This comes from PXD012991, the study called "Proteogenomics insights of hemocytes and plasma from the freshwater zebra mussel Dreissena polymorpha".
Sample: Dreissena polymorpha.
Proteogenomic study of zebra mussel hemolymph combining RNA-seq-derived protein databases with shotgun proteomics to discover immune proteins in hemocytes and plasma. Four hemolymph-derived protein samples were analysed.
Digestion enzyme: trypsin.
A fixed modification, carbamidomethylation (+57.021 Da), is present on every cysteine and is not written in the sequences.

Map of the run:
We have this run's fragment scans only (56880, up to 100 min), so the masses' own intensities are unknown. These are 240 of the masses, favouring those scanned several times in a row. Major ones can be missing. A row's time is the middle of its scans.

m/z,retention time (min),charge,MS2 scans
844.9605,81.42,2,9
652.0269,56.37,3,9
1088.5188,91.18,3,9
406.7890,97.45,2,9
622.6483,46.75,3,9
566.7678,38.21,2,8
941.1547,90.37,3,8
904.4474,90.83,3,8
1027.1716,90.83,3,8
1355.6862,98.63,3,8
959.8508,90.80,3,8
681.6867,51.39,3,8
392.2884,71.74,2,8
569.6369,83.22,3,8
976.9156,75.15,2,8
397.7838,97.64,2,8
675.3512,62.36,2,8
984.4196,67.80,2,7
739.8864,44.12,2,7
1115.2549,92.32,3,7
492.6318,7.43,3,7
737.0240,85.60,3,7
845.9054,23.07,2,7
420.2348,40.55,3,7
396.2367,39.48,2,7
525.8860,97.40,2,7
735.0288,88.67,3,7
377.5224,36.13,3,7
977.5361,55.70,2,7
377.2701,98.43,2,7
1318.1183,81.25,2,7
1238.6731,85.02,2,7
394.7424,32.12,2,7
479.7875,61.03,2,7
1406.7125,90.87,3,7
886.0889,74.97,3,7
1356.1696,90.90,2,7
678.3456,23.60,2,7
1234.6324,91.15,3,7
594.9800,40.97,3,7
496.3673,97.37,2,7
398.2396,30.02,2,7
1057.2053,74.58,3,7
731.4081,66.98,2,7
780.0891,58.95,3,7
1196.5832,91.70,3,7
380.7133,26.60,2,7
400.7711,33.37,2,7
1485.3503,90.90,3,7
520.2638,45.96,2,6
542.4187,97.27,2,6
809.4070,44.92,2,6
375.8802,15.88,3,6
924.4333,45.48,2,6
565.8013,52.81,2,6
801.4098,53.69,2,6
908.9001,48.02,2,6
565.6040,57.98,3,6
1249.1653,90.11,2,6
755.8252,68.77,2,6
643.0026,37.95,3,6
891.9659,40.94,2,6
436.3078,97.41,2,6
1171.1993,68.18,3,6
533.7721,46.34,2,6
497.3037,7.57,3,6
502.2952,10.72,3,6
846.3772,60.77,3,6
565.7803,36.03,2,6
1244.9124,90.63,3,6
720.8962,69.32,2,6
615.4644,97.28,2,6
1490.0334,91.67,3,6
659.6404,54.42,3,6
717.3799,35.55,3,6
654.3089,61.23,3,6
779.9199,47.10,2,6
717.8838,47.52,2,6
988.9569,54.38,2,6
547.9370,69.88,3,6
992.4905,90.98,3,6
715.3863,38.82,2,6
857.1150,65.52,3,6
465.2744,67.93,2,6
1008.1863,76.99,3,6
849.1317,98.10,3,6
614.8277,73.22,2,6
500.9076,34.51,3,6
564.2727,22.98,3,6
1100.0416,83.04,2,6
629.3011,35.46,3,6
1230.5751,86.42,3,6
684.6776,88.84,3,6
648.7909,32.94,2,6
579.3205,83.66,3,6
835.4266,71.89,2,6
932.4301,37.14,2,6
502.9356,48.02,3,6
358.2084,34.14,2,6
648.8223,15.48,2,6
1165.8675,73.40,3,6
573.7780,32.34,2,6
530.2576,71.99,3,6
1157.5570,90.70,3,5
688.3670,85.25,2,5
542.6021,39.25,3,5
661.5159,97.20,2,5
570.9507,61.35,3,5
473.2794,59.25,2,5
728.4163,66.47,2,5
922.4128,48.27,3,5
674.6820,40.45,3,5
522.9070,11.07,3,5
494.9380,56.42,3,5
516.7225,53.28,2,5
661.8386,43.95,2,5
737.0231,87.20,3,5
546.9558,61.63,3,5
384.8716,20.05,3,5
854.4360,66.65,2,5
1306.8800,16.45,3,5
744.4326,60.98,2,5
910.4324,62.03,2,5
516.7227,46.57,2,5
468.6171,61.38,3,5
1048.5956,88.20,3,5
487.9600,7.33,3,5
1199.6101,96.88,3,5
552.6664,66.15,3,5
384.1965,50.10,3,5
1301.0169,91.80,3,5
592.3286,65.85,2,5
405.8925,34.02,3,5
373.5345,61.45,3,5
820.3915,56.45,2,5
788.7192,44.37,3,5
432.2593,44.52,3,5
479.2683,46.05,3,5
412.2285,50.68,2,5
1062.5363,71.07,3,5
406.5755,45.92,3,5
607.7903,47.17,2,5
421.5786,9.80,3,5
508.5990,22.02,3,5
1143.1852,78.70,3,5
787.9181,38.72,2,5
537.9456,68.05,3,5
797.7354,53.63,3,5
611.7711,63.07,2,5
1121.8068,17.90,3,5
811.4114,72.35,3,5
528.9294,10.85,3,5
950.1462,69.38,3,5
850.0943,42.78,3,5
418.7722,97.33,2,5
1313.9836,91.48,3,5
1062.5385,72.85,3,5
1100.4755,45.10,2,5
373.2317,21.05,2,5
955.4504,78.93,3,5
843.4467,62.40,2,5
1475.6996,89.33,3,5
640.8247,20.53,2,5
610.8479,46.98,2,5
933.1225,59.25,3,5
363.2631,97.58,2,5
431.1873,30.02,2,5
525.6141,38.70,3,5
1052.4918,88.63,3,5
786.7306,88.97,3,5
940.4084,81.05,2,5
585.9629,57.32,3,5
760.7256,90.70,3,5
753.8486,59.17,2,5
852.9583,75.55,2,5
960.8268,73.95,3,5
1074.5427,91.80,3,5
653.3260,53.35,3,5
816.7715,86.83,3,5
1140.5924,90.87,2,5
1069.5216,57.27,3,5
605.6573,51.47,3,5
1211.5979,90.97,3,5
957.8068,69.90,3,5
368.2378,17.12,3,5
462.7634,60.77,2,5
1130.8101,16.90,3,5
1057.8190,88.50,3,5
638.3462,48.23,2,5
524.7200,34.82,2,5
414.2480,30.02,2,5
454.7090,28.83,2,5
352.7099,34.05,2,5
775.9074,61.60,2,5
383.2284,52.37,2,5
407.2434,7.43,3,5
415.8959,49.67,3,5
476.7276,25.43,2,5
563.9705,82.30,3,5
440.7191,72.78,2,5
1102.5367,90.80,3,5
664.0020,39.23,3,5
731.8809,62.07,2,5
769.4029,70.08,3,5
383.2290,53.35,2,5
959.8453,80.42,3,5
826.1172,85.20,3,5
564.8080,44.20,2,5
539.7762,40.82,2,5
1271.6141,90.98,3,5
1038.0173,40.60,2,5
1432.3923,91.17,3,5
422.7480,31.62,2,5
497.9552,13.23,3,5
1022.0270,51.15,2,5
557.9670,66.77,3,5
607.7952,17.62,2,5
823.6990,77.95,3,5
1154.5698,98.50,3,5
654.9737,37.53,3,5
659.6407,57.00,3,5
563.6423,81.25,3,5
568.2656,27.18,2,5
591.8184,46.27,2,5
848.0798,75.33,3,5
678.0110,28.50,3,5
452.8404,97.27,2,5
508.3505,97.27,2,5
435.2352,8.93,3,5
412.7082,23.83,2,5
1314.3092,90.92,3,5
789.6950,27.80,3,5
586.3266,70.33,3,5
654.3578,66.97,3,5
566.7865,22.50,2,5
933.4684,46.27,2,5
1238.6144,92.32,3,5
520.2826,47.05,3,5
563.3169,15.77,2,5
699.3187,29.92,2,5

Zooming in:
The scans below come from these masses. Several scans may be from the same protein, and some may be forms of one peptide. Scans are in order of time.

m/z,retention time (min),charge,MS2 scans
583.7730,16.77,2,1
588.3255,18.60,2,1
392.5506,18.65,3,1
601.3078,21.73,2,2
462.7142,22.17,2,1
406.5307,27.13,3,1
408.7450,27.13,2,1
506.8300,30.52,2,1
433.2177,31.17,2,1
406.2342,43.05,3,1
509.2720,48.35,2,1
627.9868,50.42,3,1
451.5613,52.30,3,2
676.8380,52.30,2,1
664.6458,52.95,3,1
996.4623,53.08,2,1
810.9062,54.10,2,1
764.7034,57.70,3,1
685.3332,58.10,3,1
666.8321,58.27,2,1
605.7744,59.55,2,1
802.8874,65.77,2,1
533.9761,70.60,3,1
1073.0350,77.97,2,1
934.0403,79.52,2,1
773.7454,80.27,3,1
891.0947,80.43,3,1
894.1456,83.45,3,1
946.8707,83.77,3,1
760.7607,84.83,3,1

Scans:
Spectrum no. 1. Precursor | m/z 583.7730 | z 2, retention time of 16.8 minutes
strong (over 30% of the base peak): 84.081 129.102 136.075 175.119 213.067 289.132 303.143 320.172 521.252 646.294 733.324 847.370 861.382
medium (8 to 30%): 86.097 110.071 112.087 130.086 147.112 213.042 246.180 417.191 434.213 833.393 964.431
Match: YRNPDSGAMR
Match confidence: high
Could also be: nothing close
Protein: TAR DNA-binding protein 43 (DPMN_124095, A0A9D4JTI7)
Annotated peaks: 112.087 = imm(R-17), 136.075 = imm(Y), 175.119 = y1, 289.132 = y2-17, 303.143 = b2-17, 320.172 = b2, 417.191 = b3-17, 434.213 = b3, 521.252 = y5, 646.294 = b5, 733.324 = b6, 833.393 = a8, 847.370 = y8, 861.382 = b8

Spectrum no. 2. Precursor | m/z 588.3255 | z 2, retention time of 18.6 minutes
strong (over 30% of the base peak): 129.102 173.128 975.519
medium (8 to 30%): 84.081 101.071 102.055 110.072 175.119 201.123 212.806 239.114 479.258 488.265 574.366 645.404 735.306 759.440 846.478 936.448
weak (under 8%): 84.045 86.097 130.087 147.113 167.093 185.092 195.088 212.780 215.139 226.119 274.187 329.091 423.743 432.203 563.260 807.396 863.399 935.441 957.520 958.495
Match: TVESNASALKR
Match confidence: high
Could also be: nothing close
Protein: DRBM domain-containing protein (DPMN_146025, A0A9D4J1Q6)
Annotated peaks: 84.045 = imm(E-18), 84.081 = imm(K-17), 86.097 = imm(L/I), 102.055 = imm(E), 173.128 = a2, 175.119 = y1, 201.123 = b2, 423.743 = y8^2, 479.258 = y9-18^2, 488.265 = y9^2, 574.366 = y5, 645.404 = y6, 759.440 = y7, 846.478 = y8, 958.495 = y9-17, 975.519 = y9

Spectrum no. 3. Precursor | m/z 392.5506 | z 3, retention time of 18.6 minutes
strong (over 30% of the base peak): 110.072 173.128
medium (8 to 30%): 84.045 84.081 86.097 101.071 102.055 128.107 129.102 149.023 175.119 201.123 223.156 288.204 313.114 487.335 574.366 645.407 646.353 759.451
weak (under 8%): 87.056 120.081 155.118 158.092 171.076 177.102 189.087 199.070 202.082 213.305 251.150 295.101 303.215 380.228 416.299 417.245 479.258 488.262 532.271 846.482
Same neutral mass as scan 2, at another charge and at about the same time. Shared peaks include scan 2's b2, y1, y5, y6, y7, y8 and y9^2.
Match: TVESNASALKR
Match confidence: high
Could also be: nothing close
Protein: DRBM domain-containing protein (DPMN_146025, A0A9D4J1Q6)
Annotated peaks: 84.045 = imm(E-18), 84.081 = imm(K-17), 86.097 = imm(L/I), 87.056 = imm(N), 102.055 = imm(E), 158.092 = y1-17, 173.128 = a2, 175.119 = y1, 201.123 = b2, 202.082 = int. SN, 303.215 = y2, 380.228 = y7^2, 416.299 = y3, 479.258 = y9-18^2, 487.335 = y4, 488.262 = y9^2, 574.366 = y5, 645.407 = y6, 759.451 = y7, 846.482 = y8

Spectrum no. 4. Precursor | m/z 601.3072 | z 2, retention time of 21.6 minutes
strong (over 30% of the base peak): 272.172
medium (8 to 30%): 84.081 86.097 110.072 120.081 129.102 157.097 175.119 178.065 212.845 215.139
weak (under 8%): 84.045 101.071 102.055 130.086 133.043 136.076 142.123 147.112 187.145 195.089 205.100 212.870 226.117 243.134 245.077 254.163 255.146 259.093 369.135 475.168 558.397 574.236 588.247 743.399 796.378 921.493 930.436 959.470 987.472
Match: ITDEEVKDPR
Match confidence: high
Could also be: nothing close
Protein: DRBM domain-containing protein (DPMN_146025, A0A9D4J1Q6)
Annotated peaks: 84.045 = imm(E-18), 84.081 = imm(K-17), 86.097 = imm(L/I), 102.055 = imm(E), 175.119 = y1, 187.145 = a2, 215.139 = b2, 245.077 = int. DE, 254.163 = y2-18, 255.146 = y2-17, 259.093 = int. EE, 272.172 = y2, 475.168 = int. TDEE, 588.247 = b5, 743.399 = y6, 930.436 = b8, 987.472 = y8

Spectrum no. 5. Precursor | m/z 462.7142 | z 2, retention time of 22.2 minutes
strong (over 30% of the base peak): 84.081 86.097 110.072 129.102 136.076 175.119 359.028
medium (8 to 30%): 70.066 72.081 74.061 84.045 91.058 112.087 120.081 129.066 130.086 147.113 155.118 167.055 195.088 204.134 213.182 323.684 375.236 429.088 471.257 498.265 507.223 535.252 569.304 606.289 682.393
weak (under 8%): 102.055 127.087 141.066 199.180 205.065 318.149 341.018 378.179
Match: HGYTFDGK
Match confidence: fairly high
Could also be: nothing close
Protein: Peptidase M3A/M3B catalytic domain-containing protein (DPMN_137529, A0A9D4G236)
Annotated peaks: 74.061 = imm(T), 84.081 = imm(K-17), 110.072 = imm(H), 120.081 = imm(F), 129.102 = y1-18, 130.086 = y1-17, 136.076 = imm(Y), 147.113 = y1, 195.088 = b2, 204.134 = y2

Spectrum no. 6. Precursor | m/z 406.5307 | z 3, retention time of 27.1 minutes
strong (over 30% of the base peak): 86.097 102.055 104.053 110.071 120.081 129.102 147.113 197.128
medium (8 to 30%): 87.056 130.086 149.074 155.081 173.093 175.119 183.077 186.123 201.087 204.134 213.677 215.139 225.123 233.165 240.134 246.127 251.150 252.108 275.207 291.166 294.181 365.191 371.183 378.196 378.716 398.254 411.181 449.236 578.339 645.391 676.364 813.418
Match: MCLHNIASSGK
Match confidence: high
Could also be: nothing close
Protein: Alpha-1,4 glucan phosphorylase (DPMN_089197, A0A9D4KVI1)
Annotated peaks: 86.097 = imm(L/I), 87.056 = imm(N), 104.053 = imm(M), 110.071 = imm(H), 129.102 = y1-18, 130.086 = y1-17, 147.113 = y1, 186.123 = y2-18, 204.134 = y2, 225.123 = y5^2, 251.150 = int. LH, 252.108 = int. HN, 291.166 = y3, 365.191 = int. LHN, 378.196 = y4, 411.181 = int. CLH, 449.236 = y5, 676.364 = y7, 813.418 = y8

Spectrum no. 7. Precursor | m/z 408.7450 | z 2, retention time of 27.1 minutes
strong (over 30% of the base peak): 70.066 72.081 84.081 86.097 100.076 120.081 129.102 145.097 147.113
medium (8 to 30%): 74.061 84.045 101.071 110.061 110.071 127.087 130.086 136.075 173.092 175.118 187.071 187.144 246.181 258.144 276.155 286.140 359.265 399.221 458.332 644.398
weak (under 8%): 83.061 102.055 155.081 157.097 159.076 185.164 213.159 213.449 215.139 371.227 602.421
Match: ATGEVLVK
Match confidence: high
Could also be: nothing close
Protein: GDP-mannose 4,6-dehydratase (DPMN_070452, A0A9D3Z673)
Annotated peaks: 72.081 = imm(V), 74.061 = imm(T), 84.045 = imm(E-18), 84.081 = imm(K-17), 86.097 = imm(L/I), 102.055 = imm(E), 129.102 = y1-18, 130.086 = y1-17, 145.097 = a2, 147.113 = y1, 155.081 = b2-18, 173.092 = b2, 246.181 = y2, 286.140 = int. GEV, 359.265 = y3, 399.221 = int. GEVL, 458.332 = y4, 644.398 = y6

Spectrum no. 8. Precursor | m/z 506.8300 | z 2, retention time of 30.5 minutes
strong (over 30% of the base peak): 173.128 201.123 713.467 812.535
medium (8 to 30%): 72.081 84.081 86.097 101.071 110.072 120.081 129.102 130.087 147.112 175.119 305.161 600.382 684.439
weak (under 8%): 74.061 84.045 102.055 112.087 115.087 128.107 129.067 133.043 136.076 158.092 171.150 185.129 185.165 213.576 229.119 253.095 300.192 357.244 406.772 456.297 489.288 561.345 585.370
Match: TVVLSRPLK
Match confidence: high
Could also be: nothing close
Protein: Uncharacterized protein (DPMN_044458, A0A9D4HWH5)
Annotated peaks: 72.081 = imm(V), 74.061 = a1, 84.081 = imm(K-17), 86.097 = imm(L/I), 112.087 = imm(R-17), 129.102 = y1-18, 130.087 = y1-17, 147.112 = y1, 173.128 = a2, 201.123 = b2, 300.192 = b3, 406.772 = y7^2, 600.382 = y5, 713.467 = y6, 812.535 = y7

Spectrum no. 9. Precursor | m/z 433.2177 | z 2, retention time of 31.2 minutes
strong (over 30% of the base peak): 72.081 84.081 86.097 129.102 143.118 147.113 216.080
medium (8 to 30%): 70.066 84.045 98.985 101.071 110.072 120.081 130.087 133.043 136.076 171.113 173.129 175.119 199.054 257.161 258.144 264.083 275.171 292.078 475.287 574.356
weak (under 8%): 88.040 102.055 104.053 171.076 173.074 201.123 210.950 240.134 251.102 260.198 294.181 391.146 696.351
Match: CMVSIQK
Match confidence: fairly high
Could also be: nothing close
Protein: DRBM domain-containing protein (DPMN_146025, A0A9D4J1Q6)
Annotated peaks: 72.081 = imm(V), 84.045 = imm(Q-17), 84.081 = imm(K-17), 86.097 = imm(L/I), 101.071 = imm(Q), 104.053 = imm(M), 129.102 = y1-18, 130.087 = y1-17, 133.043 = a1, 147.113 = y1, 173.129 = int. SI-28, 201.123 = int. SI, 257.161 = y2-18, 258.144 = y2-17, 264.083 = a2, 275.171 = y2, 292.078 = b2, 391.146 = b3, 475.287 = y4, 574.356 = y5

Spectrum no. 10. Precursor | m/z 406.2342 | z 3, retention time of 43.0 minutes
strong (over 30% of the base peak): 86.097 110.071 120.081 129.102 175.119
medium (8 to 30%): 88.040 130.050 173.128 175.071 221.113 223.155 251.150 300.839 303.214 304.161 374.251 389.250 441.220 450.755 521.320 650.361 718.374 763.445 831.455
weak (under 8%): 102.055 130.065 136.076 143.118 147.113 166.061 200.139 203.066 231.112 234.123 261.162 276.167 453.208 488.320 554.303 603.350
Match: IGSKLDDVLTR
Match confidence: high
Could also be: nothing close
Protein: DRBM domain-containing protein (DPMN_146025, A0A9D4J1Q6)
Annotated peaks: 86.097 = imm(L/I), 88.040 = imm(D), 143.118 = a2, 175.119 = y1, 276.167 = y2, 389.250 = y3, 488.320 = y4, 603.350 = y5, 718.374 = y6, 831.455 = y7

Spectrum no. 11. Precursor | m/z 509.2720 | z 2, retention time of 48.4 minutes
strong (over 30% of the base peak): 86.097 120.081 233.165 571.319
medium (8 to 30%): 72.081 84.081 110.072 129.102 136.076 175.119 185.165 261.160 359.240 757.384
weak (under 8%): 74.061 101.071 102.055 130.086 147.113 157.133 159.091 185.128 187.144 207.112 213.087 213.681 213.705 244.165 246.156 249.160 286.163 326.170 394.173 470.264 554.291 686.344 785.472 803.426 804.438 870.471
Match: FIADPDIAR
Match confidence: high
Could also be: nothing close
Protein: Glutathione synthetase (DPMN_140667, A0A9D4G854)
Annotated peaks: 86.097 = imm(L/I), 120.081 = imm(F), 157.133 = int. IA-28, 175.119 = y1, 185.128 = int. IA, 213.087 = int. DP, 233.165 = a2, 246.156 = y2, 261.160 = b2, 286.163 = y5^2, 326.170 = int. PDI, 359.240 = y3, 554.291 = y5-17, 571.319 = y5, 686.344 = y6, 757.384 = y7, 870.471 = y8

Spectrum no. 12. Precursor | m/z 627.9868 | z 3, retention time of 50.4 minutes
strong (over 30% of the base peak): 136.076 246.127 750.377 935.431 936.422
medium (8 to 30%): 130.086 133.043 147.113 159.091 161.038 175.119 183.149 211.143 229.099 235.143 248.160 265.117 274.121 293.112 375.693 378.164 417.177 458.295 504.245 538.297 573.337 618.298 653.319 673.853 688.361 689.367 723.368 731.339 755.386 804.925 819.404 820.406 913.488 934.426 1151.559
Match: CIVYNRPGSEFTPLTK
Match confidence: fairly high
Could also be: nothing close
Protein: Acyl-CoA synthetase short-chain family member 3, mitochondrial (DPMN_006445, A0A9D4MUK6)
Annotated peaks: 130.086 = y1-17, 133.043 = a1, 136.076 = imm(Y), 147.113 = y1, 183.149 = int. PL-28, 211.143 = int. PL, 246.127 = a2, 248.160 = y2, 274.121 = b2, 378.164 = int. EFT, 458.295 = y4, 673.853 = y12^2, 755.386 = y13^2, 804.925 = y14^2

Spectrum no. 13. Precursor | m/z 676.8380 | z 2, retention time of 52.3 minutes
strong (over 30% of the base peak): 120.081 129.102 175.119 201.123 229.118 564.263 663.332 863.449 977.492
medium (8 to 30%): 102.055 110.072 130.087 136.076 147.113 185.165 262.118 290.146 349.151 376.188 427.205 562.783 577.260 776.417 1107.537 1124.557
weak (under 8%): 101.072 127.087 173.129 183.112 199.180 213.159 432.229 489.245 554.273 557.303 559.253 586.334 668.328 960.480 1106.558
Match: DIFNSLVHHDR
Match confidence: high
Could also be: nothing close
Protein: Alpha-1,4 glucan phosphorylase (DPMN_089197, A0A9D4KVI1)
Annotated peaks: 110.072 = imm(H), 120.081 = imm(F), 175.119 = y1, 185.165 = int. LV-28, 201.123 = a2, 213.159 = int. LV, 229.118 = b2, 262.118 = int. FN, 290.146 = y2, 349.151 = int. FNS, 376.188 = b3, 427.205 = y3, 432.229 = y7^2, 489.245 = y8^2, 554.273 = y9-17^2, 559.253 = b5-18, 562.783 = y9^2, 564.263 = y4, 577.260 = b5, 663.332 = y5, 668.328 = prec-17^2, 776.417 = y6, 863.449 = y7, 977.492 = y8, 1106.558 = y9-18, 1107.537 = y9-17, 1124.557 = y9

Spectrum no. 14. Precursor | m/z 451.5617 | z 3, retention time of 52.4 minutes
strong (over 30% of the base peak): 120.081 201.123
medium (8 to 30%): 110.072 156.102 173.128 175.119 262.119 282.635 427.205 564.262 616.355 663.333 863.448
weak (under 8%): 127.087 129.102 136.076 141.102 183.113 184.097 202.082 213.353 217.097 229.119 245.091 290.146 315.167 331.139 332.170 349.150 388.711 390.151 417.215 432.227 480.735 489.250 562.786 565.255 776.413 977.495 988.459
The same neutral mass as scan 13, in a different charge state and at about the same time. The peaks in common include that scan's y4, y5, y6, y7, y7^2, y8, y8^2 and y9^2.
Match: DIFNSLVHHDR
Match confidence: high
Could also be: nothing close
Protein: Alpha-1,4 glucan phosphorylase (DPMN_089197, A0A9D4KVI1)
Annotated peaks: 110.072 = imm(H), 120.081 = imm(F), 175.119 = y1, 201.123 = a2, 202.082 = int. NS, 229.119 = b2, 262.119 = int. FN, 282.635 = y4^2, 290.146 = y2, 315.167 = int. NSL, 331.139 = int. FNS-18, 332.170 = y5^2, 349.150 = int. FNS, 388.711 = y6^2, 390.151 = int. HHD, 427.205 = y3, 432.227 = y7^2, 480.735 = y8-17^2, 489.250 = y8^2, 562.786 = y9^2, 564.262 = y4, 663.333 = y5, 776.413 = y6, 863.448 = y7, 977.495 = y8

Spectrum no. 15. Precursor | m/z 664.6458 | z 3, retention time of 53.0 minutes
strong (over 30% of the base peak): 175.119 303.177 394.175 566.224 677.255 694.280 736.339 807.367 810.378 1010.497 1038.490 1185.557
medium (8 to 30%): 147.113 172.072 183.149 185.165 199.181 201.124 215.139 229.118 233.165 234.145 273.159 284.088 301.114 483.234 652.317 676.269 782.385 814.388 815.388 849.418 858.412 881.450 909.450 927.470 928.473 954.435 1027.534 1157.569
Match: YYRPTEVEFLQGDCSK
Match confidence: high
Could also be: nothing close
Protein: GDP-mannose 4,6-dehydratase (DPMN_070452, A0A9D3Z673)
Annotated peaks: 147.113 = y1, 201.124 = int. EV-28, 229.118 = int. EV, 234.145 = y2, 301.114 = int. QGD, 394.175 = y3, 483.234 = b3, 566.224 = y5, 676.269 = y6-18, 677.255 = y6-17, 694.280 = y6, 782.385 = a6, 807.367 = y7, 810.378 = b6, 881.450 = a7, 909.450 = b7, 954.435 = y8, 1010.497 = a8, 1038.490 = b8, 1157.569 = a9, 1185.557 = b9

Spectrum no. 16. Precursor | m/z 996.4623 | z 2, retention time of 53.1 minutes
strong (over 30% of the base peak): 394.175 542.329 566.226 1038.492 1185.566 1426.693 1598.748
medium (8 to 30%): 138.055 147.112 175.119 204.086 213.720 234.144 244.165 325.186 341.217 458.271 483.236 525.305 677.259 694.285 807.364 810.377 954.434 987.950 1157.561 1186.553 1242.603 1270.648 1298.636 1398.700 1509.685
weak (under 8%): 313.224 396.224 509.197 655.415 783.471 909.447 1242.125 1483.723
Same neutral mass as scan 15, in a different charge state and at about the same time. The peaks in common include scan 15's b9, y1, y2, y3, y5, y6, y7 and y8.
Match: YYRPTEVEFLQGDCSK
Match confidence: high
Could also be: nothing close
Protein: GDP-mannose 4,6-dehydratase (DPMN_070452, A0A9D3Z673)
Annotated peaks: 147.112 = y1, 234.144 = y2, 394.175 = y3, 483.236 = b3, 509.197 = y4, 566.226 = y5, 677.259 = y6-17, 694.285 = y6, 807.364 = y7, 810.377 = b6, 909.447 = b7, 954.434 = y8, 987.950 = prec-17^2, 1038.492 = b8, 1157.561 = a9, 1185.566 = b9, 1270.648 = a10, 1298.636 = b10, 1398.700 = a11, 1426.693 = b11, 1483.723 = b12, 1509.685 = y13, 1598.748 = b13

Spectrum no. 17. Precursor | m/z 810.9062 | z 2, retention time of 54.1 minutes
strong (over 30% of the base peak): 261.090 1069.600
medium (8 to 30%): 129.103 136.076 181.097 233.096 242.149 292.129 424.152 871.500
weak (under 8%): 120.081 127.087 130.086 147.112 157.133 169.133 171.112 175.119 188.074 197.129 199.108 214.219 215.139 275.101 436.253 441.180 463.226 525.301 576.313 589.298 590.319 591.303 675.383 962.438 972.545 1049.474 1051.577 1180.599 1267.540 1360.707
Match: MEYQPTPVVLSNSR
Match confidence: high
Could also be: nothing close
Protein: DRBM domain-containing protein (DPMN_146025, A0A9D4J1Q6)
Annotated peaks: 136.076 = imm(Y), 169.133 = int. PV-28, 171.112 = int. PT-28, 175.119 = y1, 181.097 = int. PT-18, 197.129 = int. PV, 199.108 = int. PT, 233.096 = a2, 261.090 = b2, 292.129 = int. YQ, 424.152 = b3, 436.253 = y8^2, 463.226 = y4, 576.313 = y5, 675.383 = y6, 871.500 = y8, 972.545 = y9, 1069.600 = y10

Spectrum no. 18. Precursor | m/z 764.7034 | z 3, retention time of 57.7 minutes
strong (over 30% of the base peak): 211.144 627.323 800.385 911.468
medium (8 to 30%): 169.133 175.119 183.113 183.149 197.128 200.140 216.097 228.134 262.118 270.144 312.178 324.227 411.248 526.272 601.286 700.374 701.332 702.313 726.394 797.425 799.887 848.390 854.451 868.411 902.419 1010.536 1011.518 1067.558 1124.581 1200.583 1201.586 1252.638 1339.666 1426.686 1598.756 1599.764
Match: QVEFNTFSSGAGGVGGAVTDVHR
Match confidence: high
Could also be: nothing close
Protein: Glutathione synthetase (DPMN_140667, A0A9D4G854)
Annotated peaks: 175.119 = y1, 200.140 = a2, 216.097 = int. NT, 228.134 = b2, 262.118 = int. FN, 312.178 = y2, 411.248 = y3, 526.272 = y4, 627.323 = y5, 702.313 = b6-17, 726.394 = y6, 797.425 = y7, 848.390 = b7-18, 854.451 = y8, 911.468 = y9, 1010.536 = y10, 1067.558 = y11, 1124.581 = y12, 1252.638 = y14, 1339.666 = y15

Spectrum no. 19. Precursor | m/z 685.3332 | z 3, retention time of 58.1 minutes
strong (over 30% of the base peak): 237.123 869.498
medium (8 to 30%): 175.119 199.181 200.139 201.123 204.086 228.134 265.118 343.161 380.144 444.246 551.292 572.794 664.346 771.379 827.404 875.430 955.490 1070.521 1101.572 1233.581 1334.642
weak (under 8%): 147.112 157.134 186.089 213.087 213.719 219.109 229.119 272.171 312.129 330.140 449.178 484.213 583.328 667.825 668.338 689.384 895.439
Match: TYDLNITYDKYYQTPR
Match confidence: high
Could also be: nothing close
Protein: Ubiquitin-like-conjugating enzyme ATG3 (DPMN_142041, A0A9D4GAJ9)
Annotated peaks: 175.119 = y1, 237.123 = a2, 265.118 = b2, 272.171 = y2, 343.161 = int. DLN, 380.144 = b3, 664.346 = y5, 667.825 = y10^2, 827.404 = y6, 895.439 = y14^2, 955.490 = y7, 1070.521 = y8, 1233.581 = y9, 1334.642 = y10

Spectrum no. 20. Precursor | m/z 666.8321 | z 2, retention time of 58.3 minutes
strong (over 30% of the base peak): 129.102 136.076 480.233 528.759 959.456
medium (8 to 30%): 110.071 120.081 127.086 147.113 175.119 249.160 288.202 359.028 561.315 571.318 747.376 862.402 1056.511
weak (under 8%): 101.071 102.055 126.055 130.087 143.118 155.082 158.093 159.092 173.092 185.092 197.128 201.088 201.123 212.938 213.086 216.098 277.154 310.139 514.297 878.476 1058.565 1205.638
Match: LYPPDGEWTVR
Match confidence: high
Could also be: nothing close
Protein: TAR DNA-binding protein 43 (DPMN_124095, A0A9D4JTI7)
Annotated peaks: 102.055 = imm(E), 136.076 = imm(Y), 158.093 = y1-17, 159.092 = imm(W), 175.119 = y1, 185.092 = int. PD-28, 201.123 = int. TV, 213.086 = int. PD, 249.160 = a2, 277.154 = b2, 310.139 = int. PPD, 480.233 = y8^2, 528.759 = y9^2, 561.315 = y4, 747.376 = y6, 862.402 = y7, 959.456 = y8, 1056.511 = y9

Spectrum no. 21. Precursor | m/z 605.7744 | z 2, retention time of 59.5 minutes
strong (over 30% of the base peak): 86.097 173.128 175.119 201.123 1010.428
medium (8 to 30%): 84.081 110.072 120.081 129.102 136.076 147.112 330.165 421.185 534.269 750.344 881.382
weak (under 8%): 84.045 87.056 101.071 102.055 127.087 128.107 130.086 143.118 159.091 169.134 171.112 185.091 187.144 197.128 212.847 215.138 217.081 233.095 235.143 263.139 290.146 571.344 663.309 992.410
Match: SIEMSELMDR
Match confidence: high
Could also be: nothing close
Protein: Peptidase C14 caspase domain-containing protein (DPMN_178169, A0A9D4IIF4)
Annotated peaks: 84.045 = imm(E-18), 86.097 = imm(L/I), 102.055 = imm(E), 173.128 = a2, 175.119 = y1, 201.123 = b2, 217.081 = int. SE, 290.146 = y2, 330.165 = b3, 421.185 = y3, 534.269 = y4, 663.309 = y5, 750.344 = y6, 881.382 = y7, 992.410 = y8-18, 1010.428 = y8

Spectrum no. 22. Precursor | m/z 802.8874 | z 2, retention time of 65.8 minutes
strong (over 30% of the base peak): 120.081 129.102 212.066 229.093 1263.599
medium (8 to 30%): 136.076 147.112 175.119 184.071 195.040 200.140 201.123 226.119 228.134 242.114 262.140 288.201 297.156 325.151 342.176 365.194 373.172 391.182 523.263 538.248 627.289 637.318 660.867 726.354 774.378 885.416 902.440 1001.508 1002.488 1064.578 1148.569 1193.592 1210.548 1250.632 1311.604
Match: NNIDFVQHVFEDK
Match confidence: high
Could also be: nothing close
Protein: Peptidase M3A/M3B catalytic domain-containing protein (DPMN_137529, A0A9D4G236)
Annotated peaks: 120.081 = imm(F), 129.102 = y1-18, 147.112 = y1, 200.140 = int. NI-28, 212.066 = b2-17, 228.134 = int. NI, 229.093 = b2, 262.140 = y2, 325.151 = b3-17, 342.176 = b3, 365.194 = int. VQH, 373.172 = y3-18, 391.182 = y3, 538.248 = y4, 637.318 = y5, 774.378 = y6, 885.416 = y7-17, 902.440 = y7, 1001.508 = y8, 1148.569 = y9, 1263.599 = y10

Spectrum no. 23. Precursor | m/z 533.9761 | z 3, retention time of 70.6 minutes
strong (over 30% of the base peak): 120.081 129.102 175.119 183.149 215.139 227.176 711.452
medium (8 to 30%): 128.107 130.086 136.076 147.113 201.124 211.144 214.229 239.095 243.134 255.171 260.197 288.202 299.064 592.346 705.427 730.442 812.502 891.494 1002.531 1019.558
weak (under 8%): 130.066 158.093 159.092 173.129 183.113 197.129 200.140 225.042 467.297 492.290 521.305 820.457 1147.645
Match: LEPLKQADLANFLK
Match confidence: high
Could also be: nothing close
Protein: Peptidase M3A/M3B catalytic domain-containing protein (DPMN_137529, A0A9D4G236)
Annotated peaks: 120.081 = imm(F), 129.102 = y1-18, 130.086 = y1-17, 147.113 = y1, 183.149 = int. PL-28, 211.144 = int. PL, 215.139 = a2, 243.134 = b2, 260.197 = y2, 467.297 = int. PLKQ, 521.305 = y4, 592.346 = y5, 705.427 = y6, 820.457 = y7, 891.494 = y8, 1002.531 = y9-17, 1019.558 = y9, 1147.645 = y10

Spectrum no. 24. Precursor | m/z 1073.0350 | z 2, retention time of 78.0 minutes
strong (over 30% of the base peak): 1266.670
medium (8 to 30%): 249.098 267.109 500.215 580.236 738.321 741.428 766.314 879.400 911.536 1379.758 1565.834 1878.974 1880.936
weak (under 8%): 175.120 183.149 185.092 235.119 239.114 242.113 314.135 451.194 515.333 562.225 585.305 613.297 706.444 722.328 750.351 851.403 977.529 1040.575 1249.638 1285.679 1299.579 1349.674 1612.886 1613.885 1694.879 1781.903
Match: [Acetyl]-SHPSEWIPEEGIPELVQR
Match confidence: high
Could also be: nothing close
Protein: Glutathione synthetase (DPMN_140667, A0A9D4G854)
Annotated peaks: 175.120 = y1, 185.092 = int. PS, 235.119 = int. HP, 239.114 = a2, 249.098 = b2-18, 267.109 = b2, 314.135 = int. PSE, 451.194 = b4, 500.215 = int. PSEW, 515.333 = y4, 562.225 = b5-18, 580.236 = b5, 585.305 = y10^2, 613.297 = int. PSEWI, 738.321 = a6, 741.428 = y6, 766.314 = b6, 851.403 = a7, 879.400 = b7, 911.536 = y8, 1040.575 = y9, 1249.638 = y11-17, 1266.670 = y11, 1379.758 = y12, 1565.834 = y13, 1694.879 = y14, 1781.903 = y15, 1878.974 = y16

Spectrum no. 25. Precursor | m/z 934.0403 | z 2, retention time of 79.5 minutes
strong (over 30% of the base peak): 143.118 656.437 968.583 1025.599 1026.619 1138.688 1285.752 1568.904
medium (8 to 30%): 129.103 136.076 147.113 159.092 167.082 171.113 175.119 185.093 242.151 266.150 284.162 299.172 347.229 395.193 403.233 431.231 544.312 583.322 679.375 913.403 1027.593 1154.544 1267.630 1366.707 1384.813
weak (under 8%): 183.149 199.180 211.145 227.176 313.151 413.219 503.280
Match: GLQPSVFLGPNTPLVSIK
Match confidence: high
Could also be: nothing close
Protein: Uncharacterized protein (DPMN_044458, A0A9D4HWH5)
Annotated peaks: 129.103 = y1-18, 143.118 = a2, 147.113 = y1, 167.082 = int. PS-18, 171.113 = b2, 183.149 = int. PL-28, 185.093 = int. PS, 211.145 = int. PL, 242.151 = int. LQ, 266.150 = int. PSV-18, 284.162 = int. PSV, 299.172 = b3, 313.151 = int. QPS, 347.229 = y3, 431.231 = int. PSVF, 544.312 = int. PSVFL, 656.437 = y6, 968.583 = y9, 1025.599 = y10, 1138.688 = y11, 1285.752 = y12, 1384.813 = y13, 1568.904 = y15

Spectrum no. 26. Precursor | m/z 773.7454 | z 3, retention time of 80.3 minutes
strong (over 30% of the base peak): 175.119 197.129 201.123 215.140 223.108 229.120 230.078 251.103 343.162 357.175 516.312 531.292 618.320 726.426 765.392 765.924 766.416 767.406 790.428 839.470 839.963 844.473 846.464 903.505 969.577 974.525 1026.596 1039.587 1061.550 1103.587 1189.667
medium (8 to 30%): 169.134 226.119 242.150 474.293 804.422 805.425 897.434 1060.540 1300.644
Match: SYFNKFGEVVDVFIPRPFR with an M+2 precursor
Match confidence: fairly high
Could also be: nothing close
Protein: TAR DNA-binding protein 43 (DPMN_124095, A0A9D4JTI7)
Annotated peaks: 175.119 = y1, 223.108 = a2, 251.103 = b2, 516.312 = y8^2, 765.924 = y13^2, 767.406 = prec-17^3, 839.470 = y14^2, 903.505 = y15^2

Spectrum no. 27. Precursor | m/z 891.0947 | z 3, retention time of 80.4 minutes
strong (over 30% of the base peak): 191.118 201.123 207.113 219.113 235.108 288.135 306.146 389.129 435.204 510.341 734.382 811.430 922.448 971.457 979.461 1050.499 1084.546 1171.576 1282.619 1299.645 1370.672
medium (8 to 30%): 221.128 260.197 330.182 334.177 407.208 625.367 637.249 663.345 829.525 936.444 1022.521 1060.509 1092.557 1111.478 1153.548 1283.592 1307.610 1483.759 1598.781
Match: AFSFVTFSDADIAQSLCGEDHIIK
Match confidence: high
Could also be: nothing close
Protein: TAR DNA-binding protein 43 (DPMN_124095, A0A9D4JTI7)
Annotated peaks: 191.118 = a2, 201.123 = int. VT, 207.113 = int. FS-28, 219.113 = b2, 235.108 = int. FS, 260.197 = y2, 288.135 = b3-18, 306.146 = b3, 334.177 = int. SFV, 389.129 = int. SDAD, 435.204 = b4-18, 510.341 = y4, 625.367 = y5, 811.430 = y7, 936.444 = y17^2, 971.457 = y8, 1060.509 = y19^2, 1084.546 = y9, 1171.576 = y10, 1282.619 = y11-17, 1283.592 = b12-18, 1299.645 = y11, 1370.672 = y12, 1483.759 = y13, 1598.781 = y14

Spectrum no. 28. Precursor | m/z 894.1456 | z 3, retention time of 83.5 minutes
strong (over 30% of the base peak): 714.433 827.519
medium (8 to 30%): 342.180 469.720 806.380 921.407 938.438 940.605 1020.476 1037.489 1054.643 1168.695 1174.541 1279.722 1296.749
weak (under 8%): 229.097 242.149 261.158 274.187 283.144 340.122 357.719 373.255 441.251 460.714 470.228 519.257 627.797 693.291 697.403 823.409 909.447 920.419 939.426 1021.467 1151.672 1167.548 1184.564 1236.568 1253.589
Match: QTTHNQIDVFSLQNNLIPMLVVR
Match confidence: high
Could also be: nothing close
Protein: DRBM domain-containing protein (DPMN_146025, A0A9D4J1Q6)
Annotated peaks: 242.149 = int. QI, 274.187 = y2, 342.180 = int. NNL, 357.719 = y6^2, 373.255 = y3, 441.251 = int. PMLV, 460.714 = b8-18^2, 469.720 = b8^2, 519.257 = b9^2, 627.797 = b11-17^2, 693.291 = b6-17, 697.403 = y6-17, 714.433 = y6, 806.380 = b7-17, 823.409 = b7, 827.519 = y7, 920.419 = b8-18, 921.407 = b8-17, 938.438 = b8, 940.605 = y8, 1020.476 = b9-17, 1037.489 = b9, 1054.643 = y9, 1151.672 = y10-17, 1167.548 = b10-17, 1168.695 = y10, 1184.564 = b10, 1253.589 = b11-18, 1279.722 = y11-17, 1296.749 = y11

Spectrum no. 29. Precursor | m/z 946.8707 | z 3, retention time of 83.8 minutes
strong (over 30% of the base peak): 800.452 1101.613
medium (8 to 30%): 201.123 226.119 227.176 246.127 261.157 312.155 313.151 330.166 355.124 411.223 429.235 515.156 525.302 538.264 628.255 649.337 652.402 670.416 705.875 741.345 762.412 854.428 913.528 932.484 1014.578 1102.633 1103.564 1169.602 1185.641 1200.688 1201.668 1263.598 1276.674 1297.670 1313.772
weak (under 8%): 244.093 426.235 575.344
Match: ESIVKIPTDADQLLLVSTIPQSLVEK with an M+2 precursor
Match confidence: high
Could also be: nothing close
Protein: Peptidase C14 caspase domain-containing protein (DPMN_178169, A0A9D4IIF4)
Annotated peaks: 201.123 = int. SI, 226.119 = int. PQ, 227.176 = int. LL, 244.093 = int. DQ, 312.155 = b3-18, 313.151 = int. PQS, 330.166 = b3, 411.223 = b4-18, 426.235 = int. IPQS, 429.235 = b4, 525.302 = int. PQSLV, 575.344 = y5, 628.255 = int. PTDADQ, 649.337 = b12^2, 652.402 = b6-18, 670.416 = b6, 705.875 = b13^2, 762.412 = b14^2, 800.452 = y7, 913.528 = y8, 1014.578 = y9, 1101.613 = y10, 1169.602 = b11, 1200.688 = y11, 1297.670 = b12, 1313.772 = y12

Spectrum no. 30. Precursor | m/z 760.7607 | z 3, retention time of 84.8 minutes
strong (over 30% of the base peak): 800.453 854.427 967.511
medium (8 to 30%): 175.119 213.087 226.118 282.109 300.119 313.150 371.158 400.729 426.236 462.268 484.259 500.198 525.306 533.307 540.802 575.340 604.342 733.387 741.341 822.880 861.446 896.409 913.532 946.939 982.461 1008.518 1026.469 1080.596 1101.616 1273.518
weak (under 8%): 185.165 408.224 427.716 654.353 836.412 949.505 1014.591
Match: IPTDADQLLLVSTIPQSLVEK
Match confidence: fairly high
Could also be: nothing close
Protein: Peptidase C14 caspase domain-containing protein (DPMN_178169, A0A9D4IIF4)
Annotated peaks: 226.118 = int. PQ, 313.150 = int. PQS, 400.729 = y7^2, 426.236 = int. IPQS, 500.198 = int. PTDAD, 525.306 = int. PQSLV, 575.340 = y5, 741.341 = b7, 800.453 = y7, 836.412 = b8-18, 854.427 = b8, 913.532 = y8, 949.505 = b9-18, 967.511 = b9, 1014.591 = y9, 1080.596 = b10, 1101.616 = y10

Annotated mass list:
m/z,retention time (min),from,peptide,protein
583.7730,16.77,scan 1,YRNPDSGAMR,TAR DNA-binding protein 43 (A0A9D4JTI7)
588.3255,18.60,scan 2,TVESNASALKR,DRBM domain-containing protein (A0A9D4J1Q6)
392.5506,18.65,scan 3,TVESNASALKR,DRBM domain-containing protein (A0A9D4J1Q6)
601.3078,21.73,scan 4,ITDEEVKDPR,DRBM domain-containing protein (A0A9D4J1Q6)
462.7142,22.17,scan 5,HGYTFDGK,Peptidase M3A/M3B catalytic domain-containing protein (A0A9D4G236)
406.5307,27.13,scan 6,MCLHNIASSGK,"Alpha-1,4 glucan phosphorylase (A0A9D4KVI1)"
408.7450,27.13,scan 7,ATGEVLVK,"GDP-mannose 4,6-dehydratase (A0A9D3Z673)"
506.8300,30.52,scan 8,TVVLSRPLK,Uncharacterized protein (A0A9D4HWH5)
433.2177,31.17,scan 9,CMVSIQK,DRBM domain-containing protein (A0A9D4J1Q6)
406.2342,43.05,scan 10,IGSKLDDVLTR,DRBM domain-containing protein (A0A9D4J1Q6)
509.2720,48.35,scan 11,FIADPDIAR,Glutathione synthetase (A0A9D4G854)
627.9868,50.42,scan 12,CIVYNRPGSEFTPLTK,"Acyl-CoA synthetase short-chain family member 3, mitochondrial (A0A9D4MUK6)"
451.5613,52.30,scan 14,DIFNSLVHHDR,"Alpha-1,4 glucan phosphorylase (A0A9D4KVI1)"
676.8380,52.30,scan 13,DIFNSLVHHDR,"Alpha-1,4 glucan phosphorylase (A0A9D4KVI1)"
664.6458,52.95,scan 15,YYRPTEVEFLQGDCSK,"GDP-mannose 4,6-dehydratase (A0A9D3Z673)"
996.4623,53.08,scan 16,YYRPTEVEFLQGDCSK,"GDP-mannose 4,6-dehydratase (A0A9D3Z673)"
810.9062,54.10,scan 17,MEYQPTPVVLSNSR,DRBM domain-containing protein (A0A9D4J1Q6)
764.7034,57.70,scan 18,QVEFNTFSSGAGGVGGAVTDVHR,Glutathione synthetase (A0A9D4G854)
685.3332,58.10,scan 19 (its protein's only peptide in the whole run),TYDLNITYDKYYQTPR,Ubiquitin-like-conjugating enzyme ATG3 (A0A9D4GAJ9) (rests on one peptide)
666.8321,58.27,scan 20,LYPPDGEWTVR,TAR DNA-binding protein 43 (A0A9D4JTI7)
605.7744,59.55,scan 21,SIEMSELMDR,Peptidase C14 caspase domain-containing protein (A0A9D4IIF4)
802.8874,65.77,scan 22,NNIDFVQHVFEDK,Peptidase M3A/M3B catalytic domain-containing protein (A0A9D4G236)
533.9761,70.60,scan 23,LEPLKQADLANFLK,Peptidase M3A/M3B catalytic domain-containing protein (A0A9D4G236)
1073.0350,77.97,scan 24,[Acetyl]-SHPSEWIPEEGIPELVQR,Glutathione synthetase (A0A9D4G854)
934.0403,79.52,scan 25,GLQPSVFLGPNTPLVSIK,Uncharacterized protein (A0A9D4HWH5)
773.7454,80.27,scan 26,SYFNKFGEVVDVFIPRPFR with an M+2 precursor,TAR DNA-binding protein 43 (A0A9D4JTI7)
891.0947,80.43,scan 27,AFSFVTFSDADIAQSLCGEDHIIK,TAR DNA-binding protein 43 (A0A9D4JTI7)
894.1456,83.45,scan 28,QTTHNQIDVFSLQNNLIPMLVVR,DRBM domain-containing protein (A0A9D4J1Q6)
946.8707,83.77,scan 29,ESIVKIPTDADQLLLVSTIPQSLVEK with an M+2 precursor,Peptidase C14 caspase domain-containing protein (A0A9D4IIF4)
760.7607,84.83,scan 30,IPTDADQLLLVSTIPQSLVEK,Peptidase C14 caspase domain-containing protein (A0A9D4IIF4)

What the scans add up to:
- Scans 1, 20, 26 and 27: 4 peptides of TAR DNA-binding protein 43 (DPMN_124095, A0A9D4JTI7). These scans cover residues 43-52, 61-71 and 214-256 of its 460 residues.
- Scans 2, 3, 4, 9, 10, 17 and 28: 6 peptides of DRBM domain-containing protein (DPMN_146025, A0A9D4J1Q6). These scans cover residues 409-422, 516-538, 599-608, 620-641 and 690-696 of its 898 residues.
- Scans 5, 22 and 23: 3 peptides of Peptidase M3A/M3B catalytic domain-containing protein (DPMN_137529, A0A9D4G236). These scans cover residues 65-77, 286-299 and 308-315 of its 667 residues.
- Scans 6, 13 and 14: 2 peptides of Alpha-1,4 glucan phosphorylase (DPMN_089197, A0A9D4KVI1). These scans cover residues 680-690 and 720-730 of its 774 residues.
- Scans 7, 15 and 16: 2 peptides of GDP-mannose 4,6-dehydratase (DPMN_070452, A0A9D3Z673). These scans cover residues 53-60 and 65-80 of its 114 residues.
- Scans 8 and 25: 2 peptides of Uncharacterized protein (DPMN_044458, A0A9D4HWH5). These scans cover residues 464-472 and 753-770 of its 793 residues.
- Scans 11, 18 and 24: 3 peptides of Glutathione synthetase (DPMN_140667, A0A9D4G854). These scans cover residues 2-19, 142-164 and 324-332 of its 479 residues.
- Scans 21, 29 and 30: 3 peptides of Peptidase C14 caspase domain-containing protein (DPMN_178169, A0A9D4IIF4). These scans cover residues 139-148 and 189-214 of its 312 residues.